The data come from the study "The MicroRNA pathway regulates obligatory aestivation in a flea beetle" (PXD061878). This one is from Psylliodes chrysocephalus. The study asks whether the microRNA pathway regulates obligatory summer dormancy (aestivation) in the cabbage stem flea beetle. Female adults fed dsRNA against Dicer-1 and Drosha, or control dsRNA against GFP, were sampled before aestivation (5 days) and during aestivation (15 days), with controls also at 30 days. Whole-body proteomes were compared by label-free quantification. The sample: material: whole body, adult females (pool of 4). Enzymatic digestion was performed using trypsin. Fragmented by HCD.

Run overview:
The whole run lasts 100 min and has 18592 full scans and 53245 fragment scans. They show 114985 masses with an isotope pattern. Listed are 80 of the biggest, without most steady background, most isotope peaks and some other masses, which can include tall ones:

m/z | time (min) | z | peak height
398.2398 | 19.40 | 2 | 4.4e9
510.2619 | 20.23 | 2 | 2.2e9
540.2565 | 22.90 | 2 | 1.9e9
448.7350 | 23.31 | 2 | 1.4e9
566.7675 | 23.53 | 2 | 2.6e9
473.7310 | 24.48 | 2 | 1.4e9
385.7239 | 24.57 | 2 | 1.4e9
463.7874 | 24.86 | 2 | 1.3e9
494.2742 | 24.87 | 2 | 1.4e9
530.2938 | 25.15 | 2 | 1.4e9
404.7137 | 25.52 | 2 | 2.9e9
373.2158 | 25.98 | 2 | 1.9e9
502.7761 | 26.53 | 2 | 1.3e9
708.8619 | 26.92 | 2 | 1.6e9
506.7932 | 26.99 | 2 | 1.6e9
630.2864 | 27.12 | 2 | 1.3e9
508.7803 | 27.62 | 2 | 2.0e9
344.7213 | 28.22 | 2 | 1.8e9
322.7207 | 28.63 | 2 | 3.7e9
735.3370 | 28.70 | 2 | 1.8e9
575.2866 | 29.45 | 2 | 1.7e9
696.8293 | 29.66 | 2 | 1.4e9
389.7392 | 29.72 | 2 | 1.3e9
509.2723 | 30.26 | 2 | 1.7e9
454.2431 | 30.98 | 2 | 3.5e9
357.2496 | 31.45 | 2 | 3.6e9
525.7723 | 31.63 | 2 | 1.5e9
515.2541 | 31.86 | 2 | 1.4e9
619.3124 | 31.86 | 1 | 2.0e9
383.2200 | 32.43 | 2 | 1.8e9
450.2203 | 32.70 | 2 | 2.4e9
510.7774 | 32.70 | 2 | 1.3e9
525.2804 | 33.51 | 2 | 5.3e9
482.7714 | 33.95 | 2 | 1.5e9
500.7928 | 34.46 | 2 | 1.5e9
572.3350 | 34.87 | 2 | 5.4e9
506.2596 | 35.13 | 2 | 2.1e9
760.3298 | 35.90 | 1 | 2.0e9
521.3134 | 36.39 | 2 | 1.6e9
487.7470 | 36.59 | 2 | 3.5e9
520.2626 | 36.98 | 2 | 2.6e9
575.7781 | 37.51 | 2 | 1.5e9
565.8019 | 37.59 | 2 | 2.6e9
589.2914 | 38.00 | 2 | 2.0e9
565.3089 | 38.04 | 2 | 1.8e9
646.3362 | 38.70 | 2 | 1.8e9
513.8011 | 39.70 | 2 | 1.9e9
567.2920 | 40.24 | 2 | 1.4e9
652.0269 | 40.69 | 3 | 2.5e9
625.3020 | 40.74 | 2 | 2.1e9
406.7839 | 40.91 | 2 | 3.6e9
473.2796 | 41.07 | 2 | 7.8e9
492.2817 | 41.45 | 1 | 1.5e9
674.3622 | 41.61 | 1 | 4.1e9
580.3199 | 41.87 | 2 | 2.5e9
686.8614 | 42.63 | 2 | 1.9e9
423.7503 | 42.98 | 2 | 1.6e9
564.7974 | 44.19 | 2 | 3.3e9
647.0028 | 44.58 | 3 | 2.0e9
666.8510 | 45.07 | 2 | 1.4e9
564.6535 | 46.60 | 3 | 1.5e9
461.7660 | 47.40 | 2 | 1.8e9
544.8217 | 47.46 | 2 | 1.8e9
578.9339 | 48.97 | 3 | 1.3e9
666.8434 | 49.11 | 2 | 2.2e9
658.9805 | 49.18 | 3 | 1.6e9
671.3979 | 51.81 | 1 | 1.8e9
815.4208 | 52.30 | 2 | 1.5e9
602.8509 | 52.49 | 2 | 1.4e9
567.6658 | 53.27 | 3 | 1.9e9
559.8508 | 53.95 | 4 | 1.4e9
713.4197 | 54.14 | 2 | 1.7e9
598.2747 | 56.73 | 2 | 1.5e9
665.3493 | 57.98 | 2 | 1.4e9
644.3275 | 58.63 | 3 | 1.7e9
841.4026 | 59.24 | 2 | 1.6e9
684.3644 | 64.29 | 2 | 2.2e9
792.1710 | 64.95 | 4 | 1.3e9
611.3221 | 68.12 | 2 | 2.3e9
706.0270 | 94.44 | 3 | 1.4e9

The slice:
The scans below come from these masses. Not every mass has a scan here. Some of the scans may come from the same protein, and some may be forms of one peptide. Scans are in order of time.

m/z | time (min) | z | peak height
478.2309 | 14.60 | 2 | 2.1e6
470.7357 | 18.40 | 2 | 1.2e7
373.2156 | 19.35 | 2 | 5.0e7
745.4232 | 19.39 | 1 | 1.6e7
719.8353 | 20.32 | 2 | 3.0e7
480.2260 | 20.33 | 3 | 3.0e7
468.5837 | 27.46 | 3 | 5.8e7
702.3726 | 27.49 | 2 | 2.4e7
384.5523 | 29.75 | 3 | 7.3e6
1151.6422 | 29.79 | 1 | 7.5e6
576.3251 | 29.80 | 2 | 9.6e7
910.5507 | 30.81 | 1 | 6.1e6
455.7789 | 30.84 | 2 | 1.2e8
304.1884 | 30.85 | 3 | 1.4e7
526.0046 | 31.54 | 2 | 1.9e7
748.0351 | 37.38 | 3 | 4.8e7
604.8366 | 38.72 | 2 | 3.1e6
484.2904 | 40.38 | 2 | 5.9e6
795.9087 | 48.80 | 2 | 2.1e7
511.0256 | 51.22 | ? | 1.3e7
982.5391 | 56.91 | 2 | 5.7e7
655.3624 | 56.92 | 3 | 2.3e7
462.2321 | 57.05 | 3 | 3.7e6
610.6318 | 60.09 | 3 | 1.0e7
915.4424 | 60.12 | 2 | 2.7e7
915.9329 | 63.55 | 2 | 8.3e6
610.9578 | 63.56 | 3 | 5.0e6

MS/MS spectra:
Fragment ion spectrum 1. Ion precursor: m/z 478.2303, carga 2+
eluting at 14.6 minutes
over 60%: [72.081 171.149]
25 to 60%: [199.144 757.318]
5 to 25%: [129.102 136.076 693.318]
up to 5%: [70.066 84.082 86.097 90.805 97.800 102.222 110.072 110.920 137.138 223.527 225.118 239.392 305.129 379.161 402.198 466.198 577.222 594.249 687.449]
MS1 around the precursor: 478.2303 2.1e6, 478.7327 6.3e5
Top candidate: VVYQM[Oxidation]GDK
Posterior probability: 0.90
From: Pyruvate carboxylase (PSYICH_LOCUS11609, A0A9P0CYZ9)
Ion assignments: 72.081 [V immonium]; 84.082 [K-NH3 immonium]; 129.102 [y1-H2O]; 136.076 [Y immonium]; 171.149 [a2]; 199.144 [b2]; 379.161 [y6^2]; 402.198 [y4-CH4SO]; 466.198 [y4]; 577.222 [y5-NH3]; 594.249 [y5]; 693.318 [y6-CH4SO]; 757.318 [y6]

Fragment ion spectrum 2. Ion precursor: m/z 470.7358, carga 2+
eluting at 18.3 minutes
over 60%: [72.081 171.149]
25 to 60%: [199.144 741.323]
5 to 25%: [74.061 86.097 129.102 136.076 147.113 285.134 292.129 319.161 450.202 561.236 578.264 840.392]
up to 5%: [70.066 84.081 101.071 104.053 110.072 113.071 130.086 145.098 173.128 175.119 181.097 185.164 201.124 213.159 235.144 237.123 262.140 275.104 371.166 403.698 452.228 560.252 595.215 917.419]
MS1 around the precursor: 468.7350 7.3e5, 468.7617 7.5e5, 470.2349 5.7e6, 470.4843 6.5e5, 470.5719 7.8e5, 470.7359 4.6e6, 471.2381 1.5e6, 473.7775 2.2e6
Top candidate: VVYQMGDK with an M+1 precursor
Posterior probability: 0.99
From: Pyruvate carboxylase (PSYICH_LOCUS11609, A0A9P0CYZ9)
Ion assignments: 72.081 [V immonium]; 84.081 [K-NH3 immonium]; 101.071 [Q immonium]; 104.053 [M immonium]; 129.102 [y1-H2O]; 130.086 [y1-NH3]; 136.076 [Y immonium]; 147.113 [y1]; 171.149 [a2]; 199.144 [b2]; 262.140 [y2]; 292.129 [int YQ]; 319.161 [y3]; 371.166 [y6^2]; 450.202 [y4]; 560.252 [y5-H2O]; 561.236 [y5-NH3]; 578.264 [y5]; 741.323 [y6]; 840.392 [y7]

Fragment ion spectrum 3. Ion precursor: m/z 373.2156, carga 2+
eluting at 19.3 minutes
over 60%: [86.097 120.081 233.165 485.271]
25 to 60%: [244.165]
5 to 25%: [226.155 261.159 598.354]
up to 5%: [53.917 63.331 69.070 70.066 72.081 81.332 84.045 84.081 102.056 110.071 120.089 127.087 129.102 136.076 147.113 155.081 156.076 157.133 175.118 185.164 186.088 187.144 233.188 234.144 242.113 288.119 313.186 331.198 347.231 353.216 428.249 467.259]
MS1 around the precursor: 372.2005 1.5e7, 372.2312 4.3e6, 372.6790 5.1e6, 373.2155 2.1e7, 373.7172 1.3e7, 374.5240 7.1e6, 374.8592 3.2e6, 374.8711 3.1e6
Top candidate: FIGPSPK
Posterior probability: 0.99
From: Pyruvate carboxylase (PSYICH_LOCUS11609, A0A9P0CYZ9)
Ion assignments: 70.066 [P immonium]; 84.081 [K-NH3 immonium]; 86.097 [L/I immonium]; 120.081 [F immonium]; 127.087 [int GP-CO]; 129.102 [y1-H2O]; 147.113 [y1]; 155.081 [int GP]; 226.155 [y2-H2O]; 233.165 [a2]; 242.113 [int GPS]; 244.165 [y2]; 261.159 [b2]; 313.186 [y3-H2O]; 331.198 [y3]; 428.249 [y4]; 467.259 [y5-H2O]; 485.271 [y5]; 598.354 [y6]

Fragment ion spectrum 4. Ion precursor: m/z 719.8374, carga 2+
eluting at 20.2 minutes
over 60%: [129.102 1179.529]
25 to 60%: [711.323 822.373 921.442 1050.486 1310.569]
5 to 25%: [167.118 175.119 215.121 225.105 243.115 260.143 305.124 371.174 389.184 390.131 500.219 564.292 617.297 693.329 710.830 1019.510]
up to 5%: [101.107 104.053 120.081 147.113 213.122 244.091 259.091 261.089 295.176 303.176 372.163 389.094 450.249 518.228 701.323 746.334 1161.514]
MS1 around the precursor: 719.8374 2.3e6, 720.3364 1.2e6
Top candidate: KMEEVEENFQR
Posterior probability: 0.99
From: Pyruvate carboxylase (PSYICH_LOCUS11609, A0A9P0CYZ9)
Ion assignments: 101.107 [a1]; 104.053 [M immonium]; 120.081 [F immonium]; 175.119 [y1]; 243.115 [b2-NH3]; 244.091 [int EN]; 259.091 [int EE]; 260.143 [b2]; 261.089 [int ME]; 303.176 [y2]; 371.174 [b3-H2O]; 372.163 [b3-NH3]; 389.184 [b3]; 390.131 [int MEE]; 450.249 [y3]; 500.219 [b4-H2O]; 518.228 [b4]; 564.292 [y4]; 617.297 [b5]; 693.329 [y5]; 710.830 [p-H2O^2]; 711.323 [p-NH3^2]; 746.334 [b6]; 822.373 [y6]; 921.442 [y7]; 1050.486 [y8]; 1161.514 [y9-H2O]; 1179.529 [y9]; 1310.569 [y10]

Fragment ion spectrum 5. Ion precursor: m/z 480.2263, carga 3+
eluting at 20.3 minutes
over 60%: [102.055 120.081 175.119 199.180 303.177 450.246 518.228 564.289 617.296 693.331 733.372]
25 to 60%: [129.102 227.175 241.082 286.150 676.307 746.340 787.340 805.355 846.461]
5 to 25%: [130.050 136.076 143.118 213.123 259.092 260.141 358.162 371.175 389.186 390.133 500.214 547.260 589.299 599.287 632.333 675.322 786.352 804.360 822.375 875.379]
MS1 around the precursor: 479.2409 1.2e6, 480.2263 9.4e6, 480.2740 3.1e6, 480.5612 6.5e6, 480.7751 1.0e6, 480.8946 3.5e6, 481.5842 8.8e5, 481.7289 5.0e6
The same neutral mass as scan 4, at another charge and at about the same time. The peaks in common include scan 4's b5, b6, y1, y2, y3, y4, y5 and y6.
Top candidate: KMEEVEENFQR
Posterior probability: 0.99
From: Pyruvate carboxylase (PSYICH_LOCUS11609, A0A9P0CYZ9)
Ion assignments: 102.055 [E immonium]; 120.081 [F immonium]; 175.119 [y1]; 241.082 [int EE-H2O]; 259.092 [int EE]; 260.141 [b2]; 286.150 [y2-NH3]; 303.177 [y2]; 358.162 [int EEV]; 371.175 [b3-H2O]; 389.186 [b3]; 390.133 [int MEE]; 450.246 [y3]; 500.214 [b4-H2O]; 518.228 [b4]; 547.260 [y4-NH3]; 564.289 [y4]; 589.299 [a5]; 599.287 [b5-H2O]; 617.296 [b5]; 675.322 [y5-H2O]; 676.307 [y5-NH3]; 693.331 [y5]; 746.340 [b6]; 804.360 [y6-H2O]; 805.355 [y6-NH3]; 822.375 [y6]; 875.379 [b7]

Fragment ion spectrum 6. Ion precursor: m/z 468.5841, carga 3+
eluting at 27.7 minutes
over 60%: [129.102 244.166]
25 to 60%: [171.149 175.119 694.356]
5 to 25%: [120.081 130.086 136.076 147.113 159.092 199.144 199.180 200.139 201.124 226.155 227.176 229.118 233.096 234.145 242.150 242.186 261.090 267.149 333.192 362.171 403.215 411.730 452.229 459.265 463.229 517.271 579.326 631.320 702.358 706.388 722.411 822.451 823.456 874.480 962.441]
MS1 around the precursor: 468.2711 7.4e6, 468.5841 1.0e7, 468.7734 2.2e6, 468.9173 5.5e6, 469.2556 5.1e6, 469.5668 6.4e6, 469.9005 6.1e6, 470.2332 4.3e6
Top candidate: VVEMAPAPHLDPK
Posterior probability: 0.90
From: Pyruvate carboxylase (PSYICH_LOCUS11609, A0A9P0CYZ9)
Ion assignments: 129.102 [y1-H2O]; 130.086 [y1-NH3]; 147.113 [y1]; 171.149 [a2]; 199.144 [b2]; 226.155 [y2-H2O]; 244.166 [y2]; 463.229 [int PHLD]; 631.320 [int PAPHLD]; 706.388 [y6]; 874.480 [y8]

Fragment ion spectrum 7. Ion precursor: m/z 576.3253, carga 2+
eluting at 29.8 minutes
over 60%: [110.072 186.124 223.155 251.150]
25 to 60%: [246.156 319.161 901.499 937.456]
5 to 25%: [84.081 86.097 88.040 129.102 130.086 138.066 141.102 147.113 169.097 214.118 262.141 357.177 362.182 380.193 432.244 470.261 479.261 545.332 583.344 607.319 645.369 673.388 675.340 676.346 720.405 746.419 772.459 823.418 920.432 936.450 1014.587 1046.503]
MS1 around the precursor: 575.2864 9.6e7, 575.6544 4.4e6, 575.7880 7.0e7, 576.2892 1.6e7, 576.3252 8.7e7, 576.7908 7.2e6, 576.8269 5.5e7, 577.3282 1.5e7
Top candidate: HIEVQLLGDK
Posterior probability: 0.99
From: Pyruvate carboxylase (PSYICH_LOCUS11609, A0A9P0CYZ9)
Ion assignments: 84.081 [K-NH3 immonium]; 86.097 [L/I immonium]; 88.040 [D immonium]; 110.072 [H immonium]; 129.102 [y1-H2O]; 130.086 [y1-NH3]; 147.113 [y1]; 223.155 [a2]; 251.150 [b2]; 262.141 [y2]; 319.161 [y3]; 357.177 [int EVQ]; 362.182 [b3-H2O]; 380.193 [b3]; 432.244 [y4]; 470.261 [int IEVQ]; 479.261 [b4]; 545.332 [y5]; 607.319 [b5]; 673.388 [y6]; 720.405 [b6]; 772.459 [y7]; 901.499 [y8]; 1014.587 [y9]

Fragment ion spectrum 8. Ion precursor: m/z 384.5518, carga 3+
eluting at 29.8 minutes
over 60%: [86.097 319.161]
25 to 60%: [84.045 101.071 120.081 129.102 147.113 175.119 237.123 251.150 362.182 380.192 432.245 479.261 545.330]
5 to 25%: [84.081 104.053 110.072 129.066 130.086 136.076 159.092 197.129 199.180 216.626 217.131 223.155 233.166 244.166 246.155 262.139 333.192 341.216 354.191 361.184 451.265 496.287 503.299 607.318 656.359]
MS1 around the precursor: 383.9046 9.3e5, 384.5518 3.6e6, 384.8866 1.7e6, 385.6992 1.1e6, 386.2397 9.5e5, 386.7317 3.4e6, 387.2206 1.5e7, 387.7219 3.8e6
The same neutral mass as scan 7, at another charge and at about the same time. Shared peaks include scan 7's b3, b4, b5, y1, y2, y3, y4 and y5.
Top candidate: HIEVQLLGDK
Posterior probability: 0.99
From: Pyruvate carboxylase (PSYICH_LOCUS11609, A0A9P0CYZ9)
Ion assignments: 84.045 [E-H2O immonium]; 84.081 [K-NH3 immonium]; 86.097 [L/I immonium]; 101.071 [Q immonium]; 110.072 [H immonium]; 129.102 [y1-H2O]; 130.086 [y1-NH3]; 147.113 [y1]; 216.626 [y4^2]; 223.155 [a2]; 251.150 [b2]; 262.139 [y2]; 319.161 [y3]; 341.216 [int VQL]; 362.182 [b3-H2O]; 380.192 [b3]; 432.245 [y4]; 451.265 [a4]; 479.261 [b4]; 545.330 [y5]; 607.318 [b5]; 656.359 [y6-NH3]

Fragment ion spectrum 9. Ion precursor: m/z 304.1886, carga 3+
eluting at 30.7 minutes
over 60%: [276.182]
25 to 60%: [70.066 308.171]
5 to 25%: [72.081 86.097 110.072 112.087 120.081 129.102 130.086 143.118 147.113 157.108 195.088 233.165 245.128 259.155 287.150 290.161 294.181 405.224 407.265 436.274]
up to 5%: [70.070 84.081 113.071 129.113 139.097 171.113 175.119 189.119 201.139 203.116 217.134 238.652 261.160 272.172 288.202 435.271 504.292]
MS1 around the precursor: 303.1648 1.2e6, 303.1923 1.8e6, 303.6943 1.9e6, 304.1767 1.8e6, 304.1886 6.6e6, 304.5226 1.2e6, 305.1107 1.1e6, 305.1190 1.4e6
Top candidate: HGLPVIFK
Posterior probability: 0.99
From: Pyruvate carboxylase (PSYICH_LOCUS11609, A0A9P0CYZ9)
Ion assignments: 70.066 [P immonium]; 72.081 [V immonium]; 84.081 [K-NH3 immonium]; 86.097 [L/I immonium]; 110.072 [H immonium]; 120.081 [F immonium]; 129.102 [y1-H2O]; 130.086 [y1-NH3]; 143.118 [int GL-CO]; 147.113 [y1]; 171.113 [int GL]; 195.088 [b2]; 203.116 [b4^2]; 233.165 [int IF-CO]; 261.160 [int IF]; 290.161 [b3-H2O]; 294.181 [y2]; 308.171 [b3]; 405.224 [b4]; 407.265 [y3]; 504.292 [b5]

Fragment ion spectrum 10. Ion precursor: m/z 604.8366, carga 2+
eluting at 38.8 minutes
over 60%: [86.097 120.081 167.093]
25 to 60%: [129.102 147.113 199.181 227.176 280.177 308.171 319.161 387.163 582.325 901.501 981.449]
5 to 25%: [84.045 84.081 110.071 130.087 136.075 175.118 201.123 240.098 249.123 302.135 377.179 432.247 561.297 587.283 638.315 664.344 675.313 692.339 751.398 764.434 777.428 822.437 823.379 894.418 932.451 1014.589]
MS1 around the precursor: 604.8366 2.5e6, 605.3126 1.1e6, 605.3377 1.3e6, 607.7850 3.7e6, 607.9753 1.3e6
Against scan 7, this peptide measures about 57.02 Da heavier. Recurring here: that scan's y1, y3, y4, y8 and y9. Moved by the same mass: that scan's b2 to 308.171, b5 to 664.344, b6 to 777.428.
Top candidate: H[Carbamidomethyl]IEVQLLGDK
Posterior probability: 0.50
Alternatives: [Carbamidomethyl]-HIEVQLLGDK (0.35)
Localization is not certain.
From: Pyruvate carboxylase (PSYICH_LOCUS11609, A0A9P0CYZ9)
Ion assignments for the leading candidate: 84.045 [E-H2O immonium]; 84.081 [K-NH3 immonium]; 86.097 [L/I immonium]; 110.071 [H immonium]; 129.102 [y1-H2O]; 130.087 [y1-NH3]; 147.113 [y1]; 167.093 [a1]; 199.181 [int LL-CO]; 227.176 [int LL]; 280.177 [a2]; 302.135 [y3-NH3]; 308.171 [b2]; 319.161 [y3]; 432.247 [y4]; 664.344 [b5]; 777.428 [b6]; 901.501 [y8]; 1014.589 [y9]

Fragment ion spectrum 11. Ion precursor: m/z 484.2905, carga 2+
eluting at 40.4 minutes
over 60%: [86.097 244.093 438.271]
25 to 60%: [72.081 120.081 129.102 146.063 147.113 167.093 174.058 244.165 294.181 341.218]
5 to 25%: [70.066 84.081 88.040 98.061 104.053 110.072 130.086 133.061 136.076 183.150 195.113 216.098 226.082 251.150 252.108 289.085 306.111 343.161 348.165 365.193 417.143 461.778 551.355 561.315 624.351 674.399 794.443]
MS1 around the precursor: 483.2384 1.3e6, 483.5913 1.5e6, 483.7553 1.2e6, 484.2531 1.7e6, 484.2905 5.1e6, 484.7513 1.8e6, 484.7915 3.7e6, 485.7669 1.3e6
Top candidate: [Carbamidomethyl]-HGLPVIFK
Posterior probability: 0.40
Alternatives: H[Carbamidomethyl]GLPVIFK (0.25); other (0.35)
Localization is not certain.
From: Pyruvate carboxylase (PSYICH_LOCUS11609, A0A9P0CYZ9), if the peptide is right
Ion assignments for the leading candidate: 70.066 [P immonium]; 72.081 [V immonium]; 84.081 [K-NH3 immonium]; 86.097 [L/I immonium]; 110.072 [H immonium]; 120.081 [F immonium]; 129.102 [y1-H2O]; 130.086 [y1-NH3]; 147.113 [y1]; 167.093 [a1]; 252.108 [b2]; 294.181 [y2]; 365.193 [b3]; 561.315 [b5]; 674.399 [b6]

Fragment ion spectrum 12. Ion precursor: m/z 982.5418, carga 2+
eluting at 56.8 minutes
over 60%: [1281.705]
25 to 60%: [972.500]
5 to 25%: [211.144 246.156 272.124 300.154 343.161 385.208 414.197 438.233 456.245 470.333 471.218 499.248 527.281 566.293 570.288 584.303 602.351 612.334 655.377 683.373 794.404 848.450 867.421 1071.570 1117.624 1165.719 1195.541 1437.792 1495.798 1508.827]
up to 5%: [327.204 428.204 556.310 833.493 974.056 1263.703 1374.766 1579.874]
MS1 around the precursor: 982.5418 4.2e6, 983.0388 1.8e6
Top candidate: EAAIAAGVPIVPGTDGPVTTK
Posterior probability: 0.90
From: Pyruvate carboxylase (PSYICH_LOCUS11609, A0A9P0CYZ9)
Ion assignments: 211.144 [int PI]; 272.124 [b3]; 327.204 [int AAIA]; 385.208 [b4]; 438.233 [b5-H2O]; 456.245 [b5]; 527.281 [b6]; 556.310 [a7]; 566.293 [b7-H2O]; 584.303 [b7]; 602.351 [y6]; 655.377 [a8]; 683.373 [b8]; 972.500 [y10]; 1071.570 [y11]; 1263.703 [y13-H2O]; 1281.705 [y13]; 1437.792 [y15]; 1508.827 [y16]; 1579.874 [y17]
Another precursor seems to contribute: KFTDVGSIPILPSQSFTK (2+), giving 794.404 [y7]; 848.450 [b8]; 1117.624 [y10]; 1374.766 [y13]

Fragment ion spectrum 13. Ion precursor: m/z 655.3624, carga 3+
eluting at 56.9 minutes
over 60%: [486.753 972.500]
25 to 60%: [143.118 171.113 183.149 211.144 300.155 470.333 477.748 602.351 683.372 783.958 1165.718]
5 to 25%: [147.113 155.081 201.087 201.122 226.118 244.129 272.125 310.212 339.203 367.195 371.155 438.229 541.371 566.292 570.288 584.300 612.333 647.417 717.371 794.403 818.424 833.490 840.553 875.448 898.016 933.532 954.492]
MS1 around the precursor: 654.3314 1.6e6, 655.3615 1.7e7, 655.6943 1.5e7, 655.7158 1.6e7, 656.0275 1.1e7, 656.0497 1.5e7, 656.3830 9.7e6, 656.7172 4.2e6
Same neutral mass as scan 12, in a different charge state and at about the same time. Recurring here: scan 12's b3, b7, b8, y6 and y10.
Top candidate: EAAIAAGVPIVPGTDGPVTTK
Posterior probability: 0.99
From: Pyruvate carboxylase (PSYICH_LOCUS11609, A0A9P0CYZ9)
Ion assignments: 147.113 [y1]; 155.081 [int PG]; 183.149 [int PI-CO]; 201.087 [b2]; 201.122 [int VT]; 211.144 [int PI]; 244.129 [a3]; 272.125 [b3]; 310.212 [int VPI]; 367.195 [b4-H2O]; 371.155 [int PGTD]; 438.229 [y9^2]; 477.748 [y10-H2O^2]; 486.753 [y10^2]; 566.292 [b7-H2O]; 584.300 [b7]; 602.351 [y6]; 683.372 [b8]; 717.371 [y7]; 818.424 [y8]; 875.448 [y9]; 954.492 [y10-H2O]; 972.500 [y10]
Another precursor seems to contribute: VAEVGTDKPVESVLAPLIK (3+), giving 171.113 [b2]; 300.155 [b3]; 470.333 [y4]; 541.371 [y5]; 840.553 [y8]; 1165.718 [y11]

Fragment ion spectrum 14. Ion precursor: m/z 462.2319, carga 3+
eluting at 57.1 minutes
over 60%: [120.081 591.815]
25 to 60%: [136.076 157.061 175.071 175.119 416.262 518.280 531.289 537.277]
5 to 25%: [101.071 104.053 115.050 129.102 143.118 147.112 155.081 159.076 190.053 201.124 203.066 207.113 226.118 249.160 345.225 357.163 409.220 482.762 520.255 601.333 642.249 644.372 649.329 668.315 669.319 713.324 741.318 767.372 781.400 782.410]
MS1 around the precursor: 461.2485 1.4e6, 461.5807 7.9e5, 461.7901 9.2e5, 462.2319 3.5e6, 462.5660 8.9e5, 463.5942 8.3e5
Top candidate: no reliable match

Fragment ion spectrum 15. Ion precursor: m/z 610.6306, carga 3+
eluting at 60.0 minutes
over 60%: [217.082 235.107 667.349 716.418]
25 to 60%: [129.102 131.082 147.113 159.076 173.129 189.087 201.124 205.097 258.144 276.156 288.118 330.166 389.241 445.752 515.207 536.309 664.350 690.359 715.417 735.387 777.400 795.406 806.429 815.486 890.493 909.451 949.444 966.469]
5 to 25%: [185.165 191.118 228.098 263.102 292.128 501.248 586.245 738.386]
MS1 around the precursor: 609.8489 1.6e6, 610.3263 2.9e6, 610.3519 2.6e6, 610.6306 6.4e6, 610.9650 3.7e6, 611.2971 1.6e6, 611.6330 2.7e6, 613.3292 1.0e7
Top candidate: ASSEALSAFGNGAMFIEK
Posterior probability: 0.99
From: Pyruvate carboxylase (PSYICH_LOCUS11609, A0A9P0CYZ9)
Ion assignments: 129.102 [y1-H2O]; 131.082 [a2]; 147.113 [y1]; 159.076 [b2]; 228.098 [b3-H2O]; 258.144 [y2-H2O]; 276.156 [y2]; 288.118 [int SEA]; 389.241 [y3]; 536.309 [y4]; 667.349 [y5]; 738.386 [y6]; 777.400 [y7-H2O]; 795.406 [y7]; 909.451 [y8]; 949.444 [y9-NH3]; 966.469 [y9]

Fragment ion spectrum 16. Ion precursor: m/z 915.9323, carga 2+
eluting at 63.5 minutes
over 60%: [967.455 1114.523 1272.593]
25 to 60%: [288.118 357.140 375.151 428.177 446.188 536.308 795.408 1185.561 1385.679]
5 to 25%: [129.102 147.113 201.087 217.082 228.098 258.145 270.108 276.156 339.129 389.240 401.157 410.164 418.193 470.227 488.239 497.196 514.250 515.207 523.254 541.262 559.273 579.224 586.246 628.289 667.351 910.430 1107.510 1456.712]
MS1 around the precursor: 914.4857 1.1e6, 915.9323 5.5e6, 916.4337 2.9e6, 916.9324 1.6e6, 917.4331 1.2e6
Compared with scan 15, the neutral mass is about 0.98 Da heavier. The peaks in common include scan 15's y1, y2, y3, y4, y5 and y7. Shifted by that mass: scan 15's y8 to 910.430, y9 to 967.455.
Top candidate: ASSEALSAFGN[Deamidated]GAMFIEK
Posterior probability: 0.99
From: Pyruvate carboxylase (PSYICH_LOCUS11609, A0A9P0CYZ9)
Ion assignments: 129.102 [y1-H2O]; 147.113 [y1]; 201.087 [int EA]; 217.082 [int SE]; 228.098 [b3-H2O]; 258.145 [y2-H2O]; 270.108 [int SEA-H2O]; 276.156 [y2]; 288.118 [int SEA]; 357.140 [b4-H2O]; 375.151 [b4]; 389.240 [y3]; 418.193 [a5]; 428.177 [b5-H2O]; 446.188 [b5]; 536.308 [y4]; 541.262 [b6-H2O]; 559.273 [b6]; 628.289 [b7-H2O]; 667.351 [y5]; 795.408 [y7]; 910.430 [y8]; 967.455 [y9]; 1114.523 [y10]; 1185.561 [y11]; 1272.593 [y12]; 1385.679 [y13]; 1456.712 [y14]

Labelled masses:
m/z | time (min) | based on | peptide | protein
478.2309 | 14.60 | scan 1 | VVYQM[Oxidation]GDK | Pyruvate carboxylase (A0A9P0CYZ9)
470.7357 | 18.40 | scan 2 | VVYQMGDK with an M+1 precursor | Pyruvate carboxylase (A0A9P0CYZ9)
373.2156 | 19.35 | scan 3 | FIGPSPK | Pyruvate carboxylase (A0A9P0CYZ9)
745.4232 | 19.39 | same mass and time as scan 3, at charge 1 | FIGPSPK | Pyruvate carboxylase (A0A9P0CYZ9)
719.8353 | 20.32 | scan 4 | KMEEVEENFQR | Pyruvate carboxylase (A0A9P0CYZ9)
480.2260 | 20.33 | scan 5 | KMEEVEENFQR | Pyruvate carboxylase (A0A9P0CYZ9)
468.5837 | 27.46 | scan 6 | VVEMAPAPHLDPK | Pyruvate carboxylase (A0A9P0CYZ9)
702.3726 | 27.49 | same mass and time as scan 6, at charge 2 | VVEMAPAPHLDPK | Pyruvate carboxylase (A0A9P0CYZ9)
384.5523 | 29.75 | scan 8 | HIEVQLLGDK | Pyruvate carboxylase (A0A9P0CYZ9)
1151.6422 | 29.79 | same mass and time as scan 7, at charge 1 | HIEVQLLGDK | Pyruvate carboxylase (A0A9P0CYZ9)
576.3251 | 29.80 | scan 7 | HIEVQLLGDK | Pyruvate carboxylase (A0A9P0CYZ9)
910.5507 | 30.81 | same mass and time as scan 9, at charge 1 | HGLPVIFK | Pyruvate carboxylase (A0A9P0CYZ9)
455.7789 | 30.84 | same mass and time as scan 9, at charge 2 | HGLPVIFK | Pyruvate carboxylase (A0A9P0CYZ9)
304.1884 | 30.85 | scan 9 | HGLPVIFK | Pyruvate carboxylase (A0A9P0CYZ9)
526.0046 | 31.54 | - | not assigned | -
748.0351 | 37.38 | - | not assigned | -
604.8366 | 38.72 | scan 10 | H[Carbamidomethyl]IEVQLLGDK (site uncertain) | Pyruvate carboxylase (A0A9P0CYZ9)
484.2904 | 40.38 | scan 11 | [Carbamidomethyl]-HGLPVIFK (only a guess) | Pyruvate carboxylase (A0A9P0CYZ9), if the peptide is right
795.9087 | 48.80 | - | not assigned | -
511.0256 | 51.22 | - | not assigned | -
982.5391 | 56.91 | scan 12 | EAAIAAGVPIVPGTDGPVTTK | Pyruvate carboxylase (A0A9P0CYZ9)
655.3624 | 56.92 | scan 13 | EAAIAAGVPIVPGTDGPVTTK | Pyruvate carboxylase (A0A9P0CYZ9)
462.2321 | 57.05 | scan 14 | not assigned | -
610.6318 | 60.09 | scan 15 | ASSEALSAFGNGAMFIEK | Pyruvate carboxylase (A0A9P0CYZ9)
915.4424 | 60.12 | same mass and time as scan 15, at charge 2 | ASSEALSAFGNGAMFIEK | Pyruvate carboxylase (A0A9P0CYZ9)
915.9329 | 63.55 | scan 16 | ASSEALSAFGN[Deamidated]GAMFIEK | Pyruvate carboxylase (A0A9P0CYZ9)
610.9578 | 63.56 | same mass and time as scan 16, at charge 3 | ASSEALSAFGN[Deamidated]GAMFIEK | Pyruvate carboxylase (A0A9P0CYZ9)

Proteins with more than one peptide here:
- Scans 1, 2, 3, 4, 5, 6, 7, 8, 9, 10, 12, 13, 15 and 16: 8 peptides of Pyruvate carboxylase (PSYICH_LOCUS11609, A0A9P0CYZ9). These scans cover residues 132-146, 151-171, 181-188, 203-231, 238-247 and 268-280 of its 1184 residues. Scan 11 may belong here too.